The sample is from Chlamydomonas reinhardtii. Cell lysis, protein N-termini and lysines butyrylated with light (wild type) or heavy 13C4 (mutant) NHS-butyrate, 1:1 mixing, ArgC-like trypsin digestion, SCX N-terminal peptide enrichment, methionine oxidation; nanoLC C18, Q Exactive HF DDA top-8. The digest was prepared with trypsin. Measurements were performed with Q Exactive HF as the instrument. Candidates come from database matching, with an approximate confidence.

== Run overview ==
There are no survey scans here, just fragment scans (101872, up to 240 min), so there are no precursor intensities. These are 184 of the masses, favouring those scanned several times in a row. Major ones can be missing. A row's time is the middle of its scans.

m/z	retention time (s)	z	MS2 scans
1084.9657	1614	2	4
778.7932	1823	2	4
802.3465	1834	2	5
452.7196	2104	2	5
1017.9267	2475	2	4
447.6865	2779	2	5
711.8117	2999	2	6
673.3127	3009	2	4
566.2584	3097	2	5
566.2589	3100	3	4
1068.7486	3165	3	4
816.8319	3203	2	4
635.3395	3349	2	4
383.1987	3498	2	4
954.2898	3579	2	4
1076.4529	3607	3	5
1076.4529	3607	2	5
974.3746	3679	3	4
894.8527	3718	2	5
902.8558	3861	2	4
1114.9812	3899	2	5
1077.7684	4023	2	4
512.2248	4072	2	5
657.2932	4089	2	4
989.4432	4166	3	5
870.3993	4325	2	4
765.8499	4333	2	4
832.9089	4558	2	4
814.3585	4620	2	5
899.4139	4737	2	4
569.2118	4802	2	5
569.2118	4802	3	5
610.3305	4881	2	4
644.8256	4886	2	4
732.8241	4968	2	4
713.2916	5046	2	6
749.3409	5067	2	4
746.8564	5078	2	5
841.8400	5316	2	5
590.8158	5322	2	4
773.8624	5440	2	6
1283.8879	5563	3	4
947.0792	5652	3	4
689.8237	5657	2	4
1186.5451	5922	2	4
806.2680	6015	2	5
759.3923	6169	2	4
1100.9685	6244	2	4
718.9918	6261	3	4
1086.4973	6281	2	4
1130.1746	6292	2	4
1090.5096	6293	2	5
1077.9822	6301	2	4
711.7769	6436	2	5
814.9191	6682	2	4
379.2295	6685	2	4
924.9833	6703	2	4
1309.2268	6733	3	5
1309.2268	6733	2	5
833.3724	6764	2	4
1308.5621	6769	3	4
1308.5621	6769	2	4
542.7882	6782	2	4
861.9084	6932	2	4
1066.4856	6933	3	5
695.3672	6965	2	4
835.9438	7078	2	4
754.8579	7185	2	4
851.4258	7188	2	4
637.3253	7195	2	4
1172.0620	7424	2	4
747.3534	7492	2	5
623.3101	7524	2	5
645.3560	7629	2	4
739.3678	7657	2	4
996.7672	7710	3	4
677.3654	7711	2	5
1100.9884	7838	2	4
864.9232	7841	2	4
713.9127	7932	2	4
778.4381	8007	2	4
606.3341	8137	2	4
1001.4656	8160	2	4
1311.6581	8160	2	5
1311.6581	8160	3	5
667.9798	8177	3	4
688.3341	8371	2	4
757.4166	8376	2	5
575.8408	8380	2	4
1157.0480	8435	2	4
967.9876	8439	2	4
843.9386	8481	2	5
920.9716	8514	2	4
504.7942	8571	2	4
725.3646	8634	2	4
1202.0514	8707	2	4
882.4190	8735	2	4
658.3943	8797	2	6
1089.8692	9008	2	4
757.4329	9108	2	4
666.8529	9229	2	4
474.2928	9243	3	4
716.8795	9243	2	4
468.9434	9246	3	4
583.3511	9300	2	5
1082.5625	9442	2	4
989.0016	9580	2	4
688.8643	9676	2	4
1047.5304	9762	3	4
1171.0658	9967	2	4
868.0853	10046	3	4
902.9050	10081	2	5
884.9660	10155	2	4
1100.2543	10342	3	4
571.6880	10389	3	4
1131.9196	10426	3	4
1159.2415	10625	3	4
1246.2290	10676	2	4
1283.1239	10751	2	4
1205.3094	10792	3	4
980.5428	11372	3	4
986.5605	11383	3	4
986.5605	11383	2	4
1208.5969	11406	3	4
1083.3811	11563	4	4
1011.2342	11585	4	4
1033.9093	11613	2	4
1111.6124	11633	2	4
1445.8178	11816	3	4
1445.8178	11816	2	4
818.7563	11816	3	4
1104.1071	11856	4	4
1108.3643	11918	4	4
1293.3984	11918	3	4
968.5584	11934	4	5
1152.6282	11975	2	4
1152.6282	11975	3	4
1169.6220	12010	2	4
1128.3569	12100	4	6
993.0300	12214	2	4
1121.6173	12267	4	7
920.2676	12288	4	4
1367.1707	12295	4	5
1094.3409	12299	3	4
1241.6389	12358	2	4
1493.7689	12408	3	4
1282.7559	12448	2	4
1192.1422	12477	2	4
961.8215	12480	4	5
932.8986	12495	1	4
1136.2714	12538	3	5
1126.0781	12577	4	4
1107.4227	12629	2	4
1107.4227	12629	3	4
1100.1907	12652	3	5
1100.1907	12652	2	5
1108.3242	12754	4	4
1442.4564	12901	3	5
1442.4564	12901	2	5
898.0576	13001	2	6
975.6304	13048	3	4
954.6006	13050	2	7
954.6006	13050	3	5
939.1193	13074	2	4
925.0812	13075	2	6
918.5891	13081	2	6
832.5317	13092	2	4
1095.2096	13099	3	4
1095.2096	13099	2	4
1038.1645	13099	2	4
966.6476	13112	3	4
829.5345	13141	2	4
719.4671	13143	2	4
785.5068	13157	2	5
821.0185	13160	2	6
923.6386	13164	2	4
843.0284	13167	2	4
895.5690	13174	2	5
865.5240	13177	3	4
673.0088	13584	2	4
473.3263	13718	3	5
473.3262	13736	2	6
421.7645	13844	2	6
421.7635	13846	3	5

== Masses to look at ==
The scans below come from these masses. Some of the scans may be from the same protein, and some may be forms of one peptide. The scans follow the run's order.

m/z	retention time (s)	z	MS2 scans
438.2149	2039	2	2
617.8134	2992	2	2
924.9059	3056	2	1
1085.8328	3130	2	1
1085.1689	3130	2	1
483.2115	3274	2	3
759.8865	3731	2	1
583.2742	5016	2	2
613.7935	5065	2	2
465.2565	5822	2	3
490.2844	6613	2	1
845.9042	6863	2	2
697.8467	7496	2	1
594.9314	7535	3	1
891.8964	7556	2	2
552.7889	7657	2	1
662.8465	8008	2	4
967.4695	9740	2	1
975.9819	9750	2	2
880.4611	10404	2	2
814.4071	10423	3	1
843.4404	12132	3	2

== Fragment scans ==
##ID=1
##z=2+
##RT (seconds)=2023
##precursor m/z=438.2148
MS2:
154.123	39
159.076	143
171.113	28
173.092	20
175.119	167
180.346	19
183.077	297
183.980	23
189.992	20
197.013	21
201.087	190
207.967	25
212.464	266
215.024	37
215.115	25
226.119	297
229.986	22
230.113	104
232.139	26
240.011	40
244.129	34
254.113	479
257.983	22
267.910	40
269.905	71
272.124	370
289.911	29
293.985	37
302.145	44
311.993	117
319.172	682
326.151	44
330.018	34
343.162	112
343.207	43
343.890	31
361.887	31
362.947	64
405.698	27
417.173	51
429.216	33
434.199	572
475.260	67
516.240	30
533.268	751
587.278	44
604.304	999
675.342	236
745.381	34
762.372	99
Peptide call: [Acetyl]-ASAAVDSGR - 99%
From: Uncharacterized protein (CHLRE_08g366600v5, A0A2K3DH01)
Peak labels: 159.08 internal SA, 171.11 internal AV, 173.09 a2, 175.12 y1, 183.08 b2-H2O, 201.09 b2, 215.12 y2-NH3, 230.11 internal SAA, 232.14 y2, 244.13 a3, 254.11 b3-H2O, 272.12 b3, 302.15 y3-NH3, 319.17 y3, 343.16 b4, 417.17 y4-NH3, 434.20 y4, 516.24 y5-NH3, 533.27 y5, 587.28 y6-NH3, 604.30 y6, 675.34 y7, 762.37 y8

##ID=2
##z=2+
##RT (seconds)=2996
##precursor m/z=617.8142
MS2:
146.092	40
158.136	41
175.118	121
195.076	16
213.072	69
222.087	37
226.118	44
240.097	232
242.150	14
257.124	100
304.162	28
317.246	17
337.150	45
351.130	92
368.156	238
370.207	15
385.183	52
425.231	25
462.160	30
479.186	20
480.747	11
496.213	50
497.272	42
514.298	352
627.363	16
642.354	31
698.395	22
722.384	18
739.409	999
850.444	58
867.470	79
Peptide call: [Gln->pyro-Glu]-QQQQPQPLER - 99%
From: Serine aminopeptidase S33 domain-containing protein (CHLRE_06g255500v5, A0A2K3DMA1)
Peak labels: 175.12 y1, 222.09 b2-H2O, 226.12 internal QP, 240.10 b2, 257.12 internal QQ, 304.16 y2, 351.13 b3-NH3, 368.16 b3, 370.21 y6^2, 385.18 internal QQQ, 425.23 y7-H2O^2, 479.19 b4-NH3, 496.21 b4, 497.27 y4-NH3, 514.30 y4, 642.35 y5, 722.38 y6-NH3, 739.41 y6, 850.44 y7-NH3, 867.47 y7

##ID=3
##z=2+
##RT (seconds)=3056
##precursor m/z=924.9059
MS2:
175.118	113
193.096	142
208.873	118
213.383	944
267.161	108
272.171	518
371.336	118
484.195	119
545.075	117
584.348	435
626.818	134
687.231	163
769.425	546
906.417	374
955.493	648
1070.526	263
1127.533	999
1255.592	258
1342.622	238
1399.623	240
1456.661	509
Peptide call: GDGYGGSQGDGEGQGGK[Butyryl]PR - 90%
From: Uncharacterized protein (CHLRE_04g231124v5, A8JIB8)
Peak labels: 175.12 y1, 272.17 y2, 584.35 y5, 769.43 y7, 955.49 y9, 1070.53 y10, 1127.53 y11, 1255.59 y12, 1342.62 y13, 1456.66 y15

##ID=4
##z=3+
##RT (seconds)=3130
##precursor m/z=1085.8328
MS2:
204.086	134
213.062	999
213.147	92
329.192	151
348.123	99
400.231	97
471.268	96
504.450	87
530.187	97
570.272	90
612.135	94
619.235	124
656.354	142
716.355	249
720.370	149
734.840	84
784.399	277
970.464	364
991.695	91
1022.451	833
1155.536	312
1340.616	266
Peptide call: EAM[Oxidation]AEAVAGQAQGQGQGQGQGQGQGEGAGGAAAGPR selected as M+2 - 80%; none of these - 20%
From: Uncharacterized protein (CHLRE_09g401400v5, A0A2K3DCS8), if the peptide is right
Peak labels: 329.19 y3, 348.12 b3, 400.23 y4, 471.27 y5, 530.19 b5-H2O, 619.24 b6, 656.35 y8, 734.84 y17^2, 784.40 y10, 970.46 y12, 1155.54 y14, 1340.62 y16

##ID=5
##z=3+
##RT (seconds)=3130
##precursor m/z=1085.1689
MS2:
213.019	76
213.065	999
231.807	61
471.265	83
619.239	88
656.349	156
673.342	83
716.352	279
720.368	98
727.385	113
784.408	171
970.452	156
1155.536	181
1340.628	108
Peptide call: EAM[Oxidation]AEAVAGQAQGQGQGQGQGQGQGEGAGGAAAGPR - 60%; none of these - 40%
From: Uncharacterized protein (CHLRE_09g401400v5, A0A2K3DCS8), if the peptide is right
Peak labels: 471.27 y5, 619.24 b6, 656.35 y8, 727.39 y9, 784.41 y10, 970.45 y12, 1155.54 y14, 1340.63 y16

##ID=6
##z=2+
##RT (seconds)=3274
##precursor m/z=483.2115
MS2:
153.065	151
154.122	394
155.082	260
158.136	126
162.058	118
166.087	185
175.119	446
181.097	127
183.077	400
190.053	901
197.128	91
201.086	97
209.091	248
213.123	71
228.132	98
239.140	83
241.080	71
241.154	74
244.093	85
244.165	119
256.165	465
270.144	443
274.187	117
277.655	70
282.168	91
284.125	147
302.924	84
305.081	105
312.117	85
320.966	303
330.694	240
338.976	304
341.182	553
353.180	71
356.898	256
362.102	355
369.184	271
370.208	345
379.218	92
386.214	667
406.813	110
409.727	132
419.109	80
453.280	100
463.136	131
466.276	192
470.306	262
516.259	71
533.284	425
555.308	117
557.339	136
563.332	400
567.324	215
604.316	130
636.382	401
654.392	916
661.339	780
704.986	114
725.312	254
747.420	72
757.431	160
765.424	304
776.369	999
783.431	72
Peptide call: [Acetyl]-M[Oxidation]DGAFPNR - 99%
From: Uncharacterized protein (CHLRE_04g231124v5, A8JIB8)
Peak labels: 162.06 a1, 175.12 y1, 190.05 b1, 241.08 b2-CH4SO, 244.09 internal DGA, 305.08 b2, 362.10 b3, 369.18 y3-NH3, 386.21 y3, 516.26 y4-NH3, 533.28 y4, 604.32 y5, 661.34 y6, 776.37 y7

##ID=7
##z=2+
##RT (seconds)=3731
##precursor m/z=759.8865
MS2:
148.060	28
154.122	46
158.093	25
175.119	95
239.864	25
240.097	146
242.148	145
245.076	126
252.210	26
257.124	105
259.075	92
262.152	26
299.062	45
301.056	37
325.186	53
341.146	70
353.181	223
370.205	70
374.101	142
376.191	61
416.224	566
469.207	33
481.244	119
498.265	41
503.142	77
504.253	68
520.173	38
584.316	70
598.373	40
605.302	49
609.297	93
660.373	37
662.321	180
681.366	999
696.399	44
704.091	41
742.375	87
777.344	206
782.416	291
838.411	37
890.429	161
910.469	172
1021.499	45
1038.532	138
Peptide call: [Gln->pyro-Glu]-QQLQQQTPPAPGSR - 99%
From: Uncharacterized protein (CHLRE_09g401400v5, A0A2K3DCS8)
Peak labels: 158.09 y1-NH3, 175.12 y1, 240.10 b2, 242.15 internal QL, 257.12 internal QQ, 262.15 y2, 325.19 a3, 353.18 b3, 370.21 internal QLQ, 416.22 y4, 481.24 b4, 498.27 internal QLQQ, 584.32 y6, 609.30 b5, 681.37 y7, 782.42 y8, 838.41 b7, 910.47 y9, 1021.50 y10-NH3, 1038.53 y10

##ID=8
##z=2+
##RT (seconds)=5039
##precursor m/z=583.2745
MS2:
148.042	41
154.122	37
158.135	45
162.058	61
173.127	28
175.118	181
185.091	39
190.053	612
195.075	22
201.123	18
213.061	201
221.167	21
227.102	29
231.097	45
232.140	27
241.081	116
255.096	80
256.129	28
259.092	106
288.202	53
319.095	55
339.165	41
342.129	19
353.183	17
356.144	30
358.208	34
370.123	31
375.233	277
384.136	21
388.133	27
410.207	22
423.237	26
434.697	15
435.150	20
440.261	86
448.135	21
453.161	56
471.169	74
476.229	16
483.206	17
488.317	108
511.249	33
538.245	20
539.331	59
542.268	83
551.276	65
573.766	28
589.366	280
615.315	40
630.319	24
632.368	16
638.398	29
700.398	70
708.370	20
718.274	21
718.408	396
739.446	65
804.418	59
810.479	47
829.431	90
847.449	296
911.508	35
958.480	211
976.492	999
Peptide call: [Acetyl]-M[Oxidation]EEETISIR - 99%
From: Uncharacterized protein (CHLRE_06g260400v5, A8HXJ7)
Peak labels: 162.06 a1, 173.13 internal IS-CO, 175.12 y1, 190.05 b1, 201.12 internal IS, 231.10 internal ET, 241.08 internal EE-H2O, 255.10 b2-CH4SO, 259.09 internal EE, 288.20 y2, 319.10 b2, 358.21 y3-NH3, 370.12 internal EEE-H2O, 375.23 y3, 384.14 b3-CH4SO, 388.13 internal EEE, 448.14 b3, 488.32 y4, 551.28 precursor-CH4SO^2, 589.37 y5, 700.40 y6-H2O, 718.41 y6, 829.43 y7-H2O, 847.45 y7, 958.48 y8-H2O, 976.49 y8

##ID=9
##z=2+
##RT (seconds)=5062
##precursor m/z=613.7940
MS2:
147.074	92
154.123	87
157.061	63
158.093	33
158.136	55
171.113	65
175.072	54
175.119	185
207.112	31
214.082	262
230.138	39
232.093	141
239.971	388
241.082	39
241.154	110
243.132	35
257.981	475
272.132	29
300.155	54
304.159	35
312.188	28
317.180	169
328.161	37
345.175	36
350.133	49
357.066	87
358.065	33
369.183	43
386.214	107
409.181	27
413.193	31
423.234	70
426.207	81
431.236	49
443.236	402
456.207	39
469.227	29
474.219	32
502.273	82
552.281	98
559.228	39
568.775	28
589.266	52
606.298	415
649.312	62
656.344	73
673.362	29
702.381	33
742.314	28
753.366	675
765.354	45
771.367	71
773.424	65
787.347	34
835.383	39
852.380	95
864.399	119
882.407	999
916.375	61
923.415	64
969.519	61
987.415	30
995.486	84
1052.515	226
Peptide call: SSGIEFYGPNR - 99%
From: Chlorophyll a-b binding protein, chloroplastic (LhcII-1.3, Q93WL4)
Peak labels: 147.07 a2, 157.06 b2-H2O, 158.09 y1-NH3, 171.11 internal GI, 175.07 b2, 175.12 y1, 214.08 b3-H2O, 232.09 b3, 243.13 internal IE, 272.13 y2-NH3, 300.16 internal GIE, 317.18 a4, 345.18 b4, 369.18 y3-NH3, 386.21 y3, 426.21 y4-NH3, 443.24 y4, 456.21 b5-H2O, 474.22 b5, 589.27 y5-NH3, 606.30 y5, 753.37 y6, 864.40 y7-H2O, 882.41 y7, 995.49 y8, 1052.52 y9

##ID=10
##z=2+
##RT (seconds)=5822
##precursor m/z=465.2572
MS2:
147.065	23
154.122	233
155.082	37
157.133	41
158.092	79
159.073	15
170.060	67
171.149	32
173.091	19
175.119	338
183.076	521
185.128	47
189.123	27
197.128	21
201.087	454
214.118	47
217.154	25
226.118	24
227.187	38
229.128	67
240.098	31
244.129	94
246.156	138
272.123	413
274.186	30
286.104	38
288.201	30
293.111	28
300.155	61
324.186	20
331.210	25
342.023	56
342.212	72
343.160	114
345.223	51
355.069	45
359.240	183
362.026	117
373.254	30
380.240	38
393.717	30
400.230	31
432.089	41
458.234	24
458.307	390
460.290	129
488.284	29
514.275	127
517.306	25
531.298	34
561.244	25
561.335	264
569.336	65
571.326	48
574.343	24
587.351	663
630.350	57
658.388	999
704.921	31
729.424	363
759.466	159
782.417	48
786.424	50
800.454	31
Peptide call: none found

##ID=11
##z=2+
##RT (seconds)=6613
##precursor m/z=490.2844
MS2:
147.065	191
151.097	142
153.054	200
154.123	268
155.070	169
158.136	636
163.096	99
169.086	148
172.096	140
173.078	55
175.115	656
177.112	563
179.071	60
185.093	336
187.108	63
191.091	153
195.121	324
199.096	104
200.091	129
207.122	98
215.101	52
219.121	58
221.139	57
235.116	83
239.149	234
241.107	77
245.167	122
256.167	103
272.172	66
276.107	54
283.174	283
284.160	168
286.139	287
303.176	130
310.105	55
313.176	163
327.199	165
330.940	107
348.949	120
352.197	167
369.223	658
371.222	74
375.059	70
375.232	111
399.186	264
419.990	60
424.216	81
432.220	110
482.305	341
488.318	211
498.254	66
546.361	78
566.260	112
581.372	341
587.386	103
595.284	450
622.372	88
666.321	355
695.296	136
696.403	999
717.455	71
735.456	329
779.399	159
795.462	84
Peptide call: [Acetyl]-AAVDVLPPR - 99%
From: 26S proteasome regulatory subunit 6B homolog (CHLRE_09g402450v5, A0A2K3DCQ1)
Peak labels: 185.09 b2, 256.17 a3, 272.17 y2, 284.16 b3, 286.14 internal AVD, 352.20 y3-NH3, 369.22 y3, 399.19 b4, 482.31 y4, 498.25 b5, 581.37 y5, 696.40 y6, 795.46 y7

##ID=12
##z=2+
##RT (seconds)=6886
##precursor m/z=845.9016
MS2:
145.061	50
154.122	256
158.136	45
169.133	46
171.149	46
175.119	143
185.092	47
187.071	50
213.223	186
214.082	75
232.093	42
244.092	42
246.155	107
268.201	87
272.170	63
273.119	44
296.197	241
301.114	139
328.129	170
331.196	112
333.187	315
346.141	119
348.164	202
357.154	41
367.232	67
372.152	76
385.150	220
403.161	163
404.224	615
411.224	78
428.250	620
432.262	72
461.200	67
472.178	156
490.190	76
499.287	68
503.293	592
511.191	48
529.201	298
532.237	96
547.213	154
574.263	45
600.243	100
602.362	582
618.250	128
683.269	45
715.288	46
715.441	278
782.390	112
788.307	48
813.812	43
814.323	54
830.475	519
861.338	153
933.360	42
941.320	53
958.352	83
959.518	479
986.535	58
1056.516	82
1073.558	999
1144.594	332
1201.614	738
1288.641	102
Peptide call: [Gln->pyro-Glu]-QFSGSGANEDIVVASAR - 99%
From: 2-isopropylmalate synthase (CHLRE_06g258733v5, A0A2K3DMI3)
Peak labels: 145.06 internal SG, 175.12 y1, 214.08 internal SGS-H2O, 232.09 internal SGS, 244.09 internal NE, 246.16 y2, 273.12 internal GSGA, 328.13 b3-H2O, 333.19 y3, 346.14 b3, 372.15 internal GANE, 385.15 b4-H2O, 403.16 b4, 404.22 y4, 472.18 b5-H2O, 490.19 b5, 503.29 y5, 529.20 b6-H2O, 547.21 b6, 600.24 b7-H2O, 602.36 y6, 618.25 b7, 715.44 y7, 830.48 y8, 861.34 b9, 958.35 b10-H2O, 959.52 y9, 1073.56 y10, 1144.59 y11, 1201.61 y12, 1288.64 y13

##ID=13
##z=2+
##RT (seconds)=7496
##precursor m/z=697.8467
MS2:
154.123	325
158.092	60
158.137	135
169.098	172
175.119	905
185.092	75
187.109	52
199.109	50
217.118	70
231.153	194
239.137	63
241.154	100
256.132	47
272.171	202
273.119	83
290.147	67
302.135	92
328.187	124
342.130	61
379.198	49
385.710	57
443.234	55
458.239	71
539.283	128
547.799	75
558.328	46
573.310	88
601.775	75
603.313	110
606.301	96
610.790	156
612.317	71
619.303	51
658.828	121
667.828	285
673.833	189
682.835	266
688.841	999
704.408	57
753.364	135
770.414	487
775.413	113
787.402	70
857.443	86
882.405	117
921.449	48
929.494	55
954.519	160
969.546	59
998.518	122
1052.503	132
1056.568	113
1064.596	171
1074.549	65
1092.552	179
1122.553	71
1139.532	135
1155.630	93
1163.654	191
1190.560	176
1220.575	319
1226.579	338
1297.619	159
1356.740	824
Against scan 9, the neutral mass is about 168.11 Da heavier. Shared peaks include that scan's y1, y4, y5, y6, y7 and y9.
Peptide call: PASSGIEFYGPNR - 90%
From: Chlorophyll a-b binding protein, chloroplastic (LhcII-1.3, Q93WL4)
Peak labels: 158.09 y1-NH3, 169.10 b2, 175.12 y1, 256.13 b3, 443.23 y4, 606.30 y5, 688.84 precursor-H2O^2, 753.36 y6, 882.41 y7, 1052.50 y9, 1139.53 y10, 1220.58 b12, 1226.58 y11, 1297.62 y12

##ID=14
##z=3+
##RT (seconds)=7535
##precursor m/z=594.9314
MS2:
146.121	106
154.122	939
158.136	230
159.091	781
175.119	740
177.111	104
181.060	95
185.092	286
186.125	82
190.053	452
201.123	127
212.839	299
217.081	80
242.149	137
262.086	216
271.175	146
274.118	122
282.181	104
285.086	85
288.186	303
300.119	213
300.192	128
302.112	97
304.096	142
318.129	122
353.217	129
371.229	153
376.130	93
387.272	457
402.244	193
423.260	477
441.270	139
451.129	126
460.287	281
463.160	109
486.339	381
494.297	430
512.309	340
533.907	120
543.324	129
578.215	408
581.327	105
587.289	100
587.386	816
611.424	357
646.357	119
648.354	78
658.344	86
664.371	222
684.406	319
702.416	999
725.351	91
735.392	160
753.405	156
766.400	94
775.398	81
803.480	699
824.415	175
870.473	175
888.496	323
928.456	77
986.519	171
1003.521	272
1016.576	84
Peptide call: [Acetyl]-M[Oxidation]NM[Oxidation]NSQDWDTVVLR - 99%
From: Uncharacterized protein (CHLRE_02g108450v5, A8I3Q0)
Peak labels: 159.09 imm(W), 175.12 y1, 190.05 b1, 271.18 y2-NH3, 282.18 internal TVV-H2O, 300.19 internal TVV, 304.10 b2, 376.13 internal NM[Oxidation]N, 387.27 y3, 451.13 b3, 463.16 internal NM[Oxidation]NS, 486.34 y4, 587.39 y5, 684.41 y6-H2O, 702.42 y6, 888.50 y7, 1003.52 y8

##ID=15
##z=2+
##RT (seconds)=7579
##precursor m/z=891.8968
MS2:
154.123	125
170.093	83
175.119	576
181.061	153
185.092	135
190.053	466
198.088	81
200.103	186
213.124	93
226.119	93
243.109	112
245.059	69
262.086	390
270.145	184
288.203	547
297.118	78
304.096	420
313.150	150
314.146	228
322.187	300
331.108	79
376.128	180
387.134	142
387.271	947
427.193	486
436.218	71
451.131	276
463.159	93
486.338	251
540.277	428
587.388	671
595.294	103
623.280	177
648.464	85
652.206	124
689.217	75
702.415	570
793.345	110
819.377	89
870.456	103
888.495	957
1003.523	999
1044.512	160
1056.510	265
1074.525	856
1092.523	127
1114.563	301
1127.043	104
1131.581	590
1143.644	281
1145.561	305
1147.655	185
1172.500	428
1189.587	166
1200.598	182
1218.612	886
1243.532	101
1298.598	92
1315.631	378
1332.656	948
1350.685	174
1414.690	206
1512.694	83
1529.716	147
Same neutral mass as scan 14, in a different charge state. Shared peaks include that scan's b3, y1, y3, y4, y5, y6, y7 and y8.
Peptide call: [Acetyl]-M[Oxidation]NM[Oxidation]NSQDWDTVVLR - 99%
From: Uncharacterized protein (CHLRE_02g108450v5, A8I3Q0)
Peak labels: 175.12 y1, 190.05 b1, 262.09 internal NM[Oxidation], 288.20 y2, 304.10 b2, 376.13 internal NM[Oxidation]N, 387.13 b3-CH4SO, 387.27 y3, 451.13 b3, 463.16 internal NM[Oxidation]NS, 486.34 y4, 587.39 y5, 652.21 b5, 702.42 y6, 888.50 y7, 1003.52 y8, 1114.56 y9-NH3, 1131.58 y9, 1200.60 y10-H2O, 1218.61 y10, 1315.63 y11-NH3, 1332.66 y11

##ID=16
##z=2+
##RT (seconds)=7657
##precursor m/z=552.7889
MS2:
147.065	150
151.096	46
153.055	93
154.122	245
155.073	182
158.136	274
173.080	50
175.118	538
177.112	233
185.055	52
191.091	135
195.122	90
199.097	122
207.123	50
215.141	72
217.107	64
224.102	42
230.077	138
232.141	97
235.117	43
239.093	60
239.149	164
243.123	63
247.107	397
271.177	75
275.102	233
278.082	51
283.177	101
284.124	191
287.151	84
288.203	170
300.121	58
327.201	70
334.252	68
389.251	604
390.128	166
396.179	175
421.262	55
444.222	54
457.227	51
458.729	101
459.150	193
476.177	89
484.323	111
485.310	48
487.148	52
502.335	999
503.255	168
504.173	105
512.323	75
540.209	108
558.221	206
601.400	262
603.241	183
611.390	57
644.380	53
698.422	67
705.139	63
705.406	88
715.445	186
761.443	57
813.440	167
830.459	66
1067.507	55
Peptide call: [Gln->pyro-Glu]-QYDNVLTLR - 99%
From: NAD-dependent epimerase/dehydratase (EZY22, A2PZD2)
Peak labels: 175.12 y1, 215.14 internal LT, 230.08 internal DN, 247.11 a2, 271.18 y2-NH3, 275.10 b2, 288.20 y2, 327.20 internal NVL, 389.25 y3, 390.13 b3, 476.18 a4, 484.32 y4-H2O, 485.31 y4-NH3, 487.15 b4-NH3, 502.34 y4, 504.17 b4, 601.40 y5, 603.24 b5, 698.42 y6-NH3, 715.45 y6, 813.44 y7-NH3, 830.46 y7

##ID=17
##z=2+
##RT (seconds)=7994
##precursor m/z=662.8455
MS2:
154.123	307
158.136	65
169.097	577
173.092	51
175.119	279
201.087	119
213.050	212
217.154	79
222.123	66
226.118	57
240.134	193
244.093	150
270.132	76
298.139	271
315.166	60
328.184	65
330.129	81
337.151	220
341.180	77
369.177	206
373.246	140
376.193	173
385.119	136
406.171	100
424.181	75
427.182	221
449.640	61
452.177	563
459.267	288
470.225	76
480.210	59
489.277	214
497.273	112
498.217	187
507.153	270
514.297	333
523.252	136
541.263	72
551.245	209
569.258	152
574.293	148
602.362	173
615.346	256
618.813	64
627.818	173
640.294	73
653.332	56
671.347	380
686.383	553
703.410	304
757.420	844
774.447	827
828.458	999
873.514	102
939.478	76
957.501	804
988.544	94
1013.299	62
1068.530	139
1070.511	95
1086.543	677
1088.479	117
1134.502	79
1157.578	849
Peptide call: [Gln->pyro-Glu]-QPQDVATLLSNR - 99%
From: RING-type domain-containing protein (CHLRE_17g716850v5, A0A2K3CQ16)
Peak labels: 175.12 y1, 315.17 internal LSN, 337.15 b3, 376.19 y3, 424.18 a4, 452.18 b4, 489.28 y4, 523.25 a5, 551.25 b5, 602.36 y5, 686.38 y6-NH3, 703.41 y6, 757.42 y7-NH3, 774.45 y7, 873.51 y8, 988.54 y9

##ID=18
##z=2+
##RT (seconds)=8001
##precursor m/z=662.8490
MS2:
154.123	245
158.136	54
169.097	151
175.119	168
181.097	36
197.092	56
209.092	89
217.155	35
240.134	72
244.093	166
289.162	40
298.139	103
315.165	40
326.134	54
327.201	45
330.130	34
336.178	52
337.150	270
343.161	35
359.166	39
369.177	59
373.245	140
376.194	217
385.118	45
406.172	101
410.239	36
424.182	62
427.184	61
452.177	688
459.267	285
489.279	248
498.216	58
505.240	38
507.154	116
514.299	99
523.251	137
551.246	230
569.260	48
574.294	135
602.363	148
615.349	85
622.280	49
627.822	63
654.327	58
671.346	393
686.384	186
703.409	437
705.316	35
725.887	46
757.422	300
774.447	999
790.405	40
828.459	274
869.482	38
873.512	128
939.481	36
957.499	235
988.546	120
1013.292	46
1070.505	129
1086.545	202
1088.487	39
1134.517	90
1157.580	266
Same precursor as scan 17 and at about the same time. Shared peaks include that scan's y1, y3, y4, y5, y6, y7, y8 and y9.
Peptide call: [Gln->pyro-Glu]-QPQDVATLLSNR - 99%
From: RING-type domain-containing protein (CHLRE_17g716850v5, A0A2K3CQ16)
Peak labels: 175.12 y1, 181.10 a2, 209.09 b2, 244.09 internal QD, 289.16 y2, 315.17 internal LSN, 337.15 b3, 343.16 internal QDV, 359.17 y3-NH3, 376.19 y3, 424.18 a4, 452.18 b4, 489.28 y4, 523.25 a5, 551.25 b5, 602.36 y5, 622.28 b6, 654.33 precursor-NH3^2, 686.38 y6-NH3, 703.41 y6, 705.32 b7-H2O, 757.42 y7-NH3, 774.45 y7, 873.51 y8, 988.55 y9

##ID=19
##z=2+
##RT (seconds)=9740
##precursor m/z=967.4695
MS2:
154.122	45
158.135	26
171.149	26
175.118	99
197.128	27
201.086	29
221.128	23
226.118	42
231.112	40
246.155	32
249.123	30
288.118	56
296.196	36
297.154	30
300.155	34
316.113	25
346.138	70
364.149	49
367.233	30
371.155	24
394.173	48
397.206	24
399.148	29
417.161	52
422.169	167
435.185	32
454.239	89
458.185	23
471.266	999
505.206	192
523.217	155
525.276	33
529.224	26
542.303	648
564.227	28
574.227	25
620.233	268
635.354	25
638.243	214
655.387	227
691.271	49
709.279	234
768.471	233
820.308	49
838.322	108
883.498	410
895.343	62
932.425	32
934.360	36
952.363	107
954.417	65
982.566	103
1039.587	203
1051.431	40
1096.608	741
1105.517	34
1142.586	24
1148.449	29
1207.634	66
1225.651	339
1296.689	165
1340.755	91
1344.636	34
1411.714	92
Peptide call: [Gln->pyro-Glu]-QYFTDAEGGVDLLAPQAR - 99%
From: 15-cis-phytoene synthase (PSY, Q6J214)
Peak labels: 175.12 y1, 201.09 internal AE, 221.13 internal FT-CO, 226.12 internal PQ, 231.11 internal FT-H2O, 246.16 y2, 249.12 internal FT, 288.12 internal TDA, 297.15 internal APQ, 316.11 internal DAE, 346.14 internal FTD-H2O, 364.15 internal FTD, 394.17 a3, 417.16 internal TDAE, 422.17 b3, 435.19 internal FTDA, 454.24 y4-NH3, 471.27 y4, 505.21 b4-H2O, 523.22 b4, 525.28 y5-NH3, 542.30 y5, 620.23 b5-H2O, 638.24 b5, 655.39 y6, 691.27 b6-H2O, 709.28 b6, 768.47 y7, 820.31 b7-H2O, 838.32 b7, 883.50 y8, 895.34 b8, 934.36 b9-H2O, 952.36 b9, 982.57 y9, 1039.59 y10, 1051.43 b10, 1096.61 y11, 1148.45 b11-H2O, 1207.63 y12-H2O, 1225.65 y12, 1296.69 y13, 1411.71 y14

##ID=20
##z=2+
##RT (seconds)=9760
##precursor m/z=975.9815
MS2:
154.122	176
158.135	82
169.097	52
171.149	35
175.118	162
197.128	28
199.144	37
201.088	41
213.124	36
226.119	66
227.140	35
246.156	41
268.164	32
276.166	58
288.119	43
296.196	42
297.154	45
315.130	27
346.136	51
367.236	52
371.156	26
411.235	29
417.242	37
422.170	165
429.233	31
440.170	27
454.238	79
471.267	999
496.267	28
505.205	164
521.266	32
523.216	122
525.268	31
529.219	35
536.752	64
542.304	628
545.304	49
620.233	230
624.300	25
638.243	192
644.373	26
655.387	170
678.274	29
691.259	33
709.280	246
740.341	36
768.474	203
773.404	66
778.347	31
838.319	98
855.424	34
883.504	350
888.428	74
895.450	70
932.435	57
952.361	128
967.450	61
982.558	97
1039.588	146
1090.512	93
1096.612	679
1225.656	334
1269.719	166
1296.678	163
Relative to scan 19, the neutral mass is about 17.02 Da heavier. The peaks in common include scan 19's y6, y7, y8, y9, y10, y11, y12 and y13.
Peptide call: QYFTDAEGGVDLLAPQAR - 99%
From: 15-cis-phytoene synthase (PSY, Q6J214)
Peak labels: 169.10 internal AP, 175.12 y1, 201.09 internal AE, 226.12 internal PQ, 246.16 y2, 288.12 internal TDA, 297.15 internal APQ, 315.13 internal AEGG, 422.17 b3-NH3, 454.24 y4-NH3, 471.27 y4, 523.22 b4-NH3, 542.30 y5, 638.24 b5-NH3, 655.39 y6, 709.28 b6-NH3, 768.47 y7, 838.32 b7-NH3, 883.50 y8, 952.36 b9-NH3, 982.56 y9, 1039.59 y10, 1096.61 y11, 1225.66 y12, 1296.68 y13

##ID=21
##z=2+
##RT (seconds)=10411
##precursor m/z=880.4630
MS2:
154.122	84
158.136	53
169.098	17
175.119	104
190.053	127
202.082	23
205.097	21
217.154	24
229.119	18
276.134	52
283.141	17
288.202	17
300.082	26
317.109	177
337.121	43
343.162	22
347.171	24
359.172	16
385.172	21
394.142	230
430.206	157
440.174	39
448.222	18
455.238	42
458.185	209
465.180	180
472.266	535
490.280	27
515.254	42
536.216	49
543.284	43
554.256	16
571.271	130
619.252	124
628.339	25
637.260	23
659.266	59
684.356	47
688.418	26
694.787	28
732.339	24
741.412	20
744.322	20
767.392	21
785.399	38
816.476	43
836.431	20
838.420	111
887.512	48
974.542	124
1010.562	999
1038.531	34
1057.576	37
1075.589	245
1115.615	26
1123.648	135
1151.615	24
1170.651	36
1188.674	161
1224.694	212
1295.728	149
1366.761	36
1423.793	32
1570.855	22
Peptide call: [Acetyl]-M[Oxidation]FGAATIPATLLGGPER - 90%
From: LysM domain-containing protein (CHLRE_01g024100v5, A8HQ13)
Peak labels: 169.10 internal PA, 175.12 y1, 190.05 b1, 205.10 internal FG, 276.13 internal FGA, 337.12 b2, 347.17 internal FGAA, 394.14 b3, 465.18 b4, 515.25 y5, 536.22 b5, 619.25 b6-H2O, 628.34 y6, 637.26 b6, 732.34 b7-H2O, 1010.56 y10, 1123.65 y11, 1224.69 y12, 1295.73 y13, 1366.76 y14, 1423.79 y15, 1570.86 y16

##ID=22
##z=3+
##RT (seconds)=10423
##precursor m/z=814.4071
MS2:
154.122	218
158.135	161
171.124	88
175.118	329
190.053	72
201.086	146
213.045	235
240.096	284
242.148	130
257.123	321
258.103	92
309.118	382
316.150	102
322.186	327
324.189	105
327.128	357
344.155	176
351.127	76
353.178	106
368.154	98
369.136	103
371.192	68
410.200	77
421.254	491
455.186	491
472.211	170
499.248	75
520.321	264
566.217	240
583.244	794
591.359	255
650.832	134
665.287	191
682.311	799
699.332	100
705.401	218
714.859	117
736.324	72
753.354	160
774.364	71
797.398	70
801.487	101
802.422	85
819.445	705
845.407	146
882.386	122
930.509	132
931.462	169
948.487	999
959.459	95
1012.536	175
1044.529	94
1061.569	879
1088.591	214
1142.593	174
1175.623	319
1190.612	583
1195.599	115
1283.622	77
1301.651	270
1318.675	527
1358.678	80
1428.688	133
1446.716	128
Peptide call: [Gln->pyro-Glu]-QSQQQVAELQQELENNAVVFR - 99%
From: Uncharacterized protein (CHLRE_03g170500v5, A0A2K3DX12)
Peak labels: 175.12 y1, 201.09 internal AE, 242.15 internal LQ, 257.12 internal QQ, 309.12 b3-H2O, 322.19 y2, 327.13 b3, 344.16 internal SQQ, 353.18 internal ELQ-H2O, 371.19 internal ELQ, 421.25 y3, 455.19 b4, 472.21 internal SQQQ, 499.25 internal ELQQ, 520.32 y4, 566.22 b5-NH3, 583.24 b5, 591.36 y5, 650.83 y11-H2O^2, 665.29 b6-NH3, 682.31 b6, 705.40 y6, 714.86 y12-H2O^2, 736.32 b7-NH3, 753.35 b7, 802.42 y7-NH3, 819.45 y7, 882.39 b8, 931.46 y8-NH3, 948.49 y8, 1061.57 y9, 1190.61 y10, 1301.65 y11-NH3, 1318.68 y11, 1446.72 y12

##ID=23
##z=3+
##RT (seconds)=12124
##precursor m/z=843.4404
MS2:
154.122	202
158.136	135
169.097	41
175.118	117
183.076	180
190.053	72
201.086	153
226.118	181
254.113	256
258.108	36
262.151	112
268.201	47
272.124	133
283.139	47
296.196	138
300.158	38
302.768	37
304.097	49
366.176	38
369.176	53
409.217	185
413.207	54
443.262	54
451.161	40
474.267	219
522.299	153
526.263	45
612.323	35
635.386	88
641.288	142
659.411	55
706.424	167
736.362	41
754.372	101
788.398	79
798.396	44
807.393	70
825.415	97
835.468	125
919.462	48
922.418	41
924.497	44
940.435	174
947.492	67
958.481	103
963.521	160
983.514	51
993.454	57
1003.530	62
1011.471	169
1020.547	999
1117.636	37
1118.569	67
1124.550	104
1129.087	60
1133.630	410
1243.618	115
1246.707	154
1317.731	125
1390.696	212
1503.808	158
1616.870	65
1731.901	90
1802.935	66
Peptide call: [Acetyl]-ASAPAGGTAADLADALLGQEALLFSR - 99%
From: Virilizer N-terminal domain-containing protein (CHLRE_10g452200v5, A0A2K3DB91)
Peak labels: 169.10 internal AP, 175.12 y1, 183.08 b2-H2O, 201.09 b2, 226.12 internal PAG, 254.11 b3-H2O, 258.11 internal QE, 262.15 y2, 272.12 b3, 283.14 internal PAGG, 369.18 b4, 409.22 y3, 522.30 y4, 635.39 y5, 706.42 y6, 835.47 y7, 963.52 y8, 1003.53 y9-NH3, 1020.55 y9, 1129.09 y23^2, 1133.63 y10, 1246.71 y11, 1317.73 y12, 1503.81 y14, 1616.87 y15, 1731.90 y16, 1802.94 y17

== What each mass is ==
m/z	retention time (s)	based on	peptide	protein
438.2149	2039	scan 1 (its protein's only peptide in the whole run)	[Acetyl]-ASAAVDSGR	Uncharacterized protein (A0A2K3DH01) (rests on one peptide)
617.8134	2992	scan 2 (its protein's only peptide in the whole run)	[Gln->pyro-Glu]-QQQQPQPLER	Serine aminopeptidase S33 domain-containing protein (A0A2K3DMA1) (rests on one peptide)
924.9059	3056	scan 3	GDGYGGSQGDGEGQGGK[Butyryl]PR	Uncharacterized protein (A8JIB8)
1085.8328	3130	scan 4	EAM[Oxidation]AEAVAGQAQGQGQGQGQGQGQGEGAGGAAAGPR selected as M+2 (uncertain)	Uncharacterized protein (A0A2K3DCS8), if the peptide is right
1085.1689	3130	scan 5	EAM[Oxidation]AEAVAGQAQGQGQGQGQGQGQGEGAGGAAAGPR (uncertain)	Uncharacterized protein (A0A2K3DCS8), if the peptide is right
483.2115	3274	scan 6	[Acetyl]-M[Oxidation]DGAFPNR	Uncharacterized protein (A8JIB8)
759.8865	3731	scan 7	[Gln->pyro-Glu]-QQLQQQTPPAPGSR	Uncharacterized protein (A0A2K3DCS8)
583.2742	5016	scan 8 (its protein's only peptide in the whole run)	[Acetyl]-M[Oxidation]EEETISIR	Uncharacterized protein (A8HXJ7) (rests on one peptide)
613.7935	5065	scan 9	SSGIEFYGPNR	LhcII-1.3
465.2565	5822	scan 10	not assigned	-
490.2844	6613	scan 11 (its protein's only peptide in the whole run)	[Acetyl]-AAVDVLPPR	26S proteasome regulatory subunit 6B homolog (A0A2K3DCQ1) (rests on one peptide)
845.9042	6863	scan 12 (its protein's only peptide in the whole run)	[Gln->pyro-Glu]-QFSGSGANEDIVVASAR	2-isopropylmalate synthase (A0A2K3DMI3) (rests on one peptide)
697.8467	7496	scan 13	PASSGIEFYGPNR	LhcII-1.3
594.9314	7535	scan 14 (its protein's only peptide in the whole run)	[Acetyl]-M[Oxidation]NM[Oxidation]NSQDWDTVVLR	Uncharacterized protein (A8I3Q0) (rests on one peptide)
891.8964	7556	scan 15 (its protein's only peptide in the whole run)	[Acetyl]-M[Oxidation]NM[Oxidation]NSQDWDTVVLR	Uncharacterized protein (A8I3Q0) (rests on one peptide)
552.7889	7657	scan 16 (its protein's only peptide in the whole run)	[Gln->pyro-Glu]-QYDNVLTLR	EZY22 (rests on one peptide)
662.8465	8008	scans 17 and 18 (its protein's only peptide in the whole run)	[Gln->pyro-Glu]-QPQDVATLLSNR	RING-type domain-containing protein (A0A2K3CQ16) (rests on one peptide)
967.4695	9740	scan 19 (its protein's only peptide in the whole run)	[Gln->pyro-Glu]-QYFTDAEGGVDLLAPQAR	PSY (rests on one peptide)
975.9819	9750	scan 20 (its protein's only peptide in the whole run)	QYFTDAEGGVDLLAPQAR	PSY (rests on one peptide)
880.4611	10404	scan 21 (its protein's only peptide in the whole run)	[Acetyl]-M[Oxidation]FGAATIPATLLGGPER	LysM domain-containing protein (A8HQ13) (rests on one peptide)
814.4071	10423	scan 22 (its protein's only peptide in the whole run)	[Gln->pyro-Glu]-QSQQQVAELQQELENNAVVFR	Uncharacterized protein (A0A2K3DX12) (rests on one peptide)
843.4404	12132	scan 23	[Acetyl]-ASAPAGGTAADLADALLGQEALLFSR	Virilizer N-terminal domain-containing protein (A0A2K3DB91)

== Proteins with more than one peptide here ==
- Scans 3 and 6: 2 peptides of Uncharacterized protein (CHLRE_04g231124v5, A8JIB8). These scans cover residues 1-8 and 10-28 of its 177 residues.
- Scans 9 and 13: 2 peptides of Chlorophyll a-b binding protein, chloroplastic (LhcII-1.3, Q93WL4). These scans cover residues 33-45 of its 257 residues.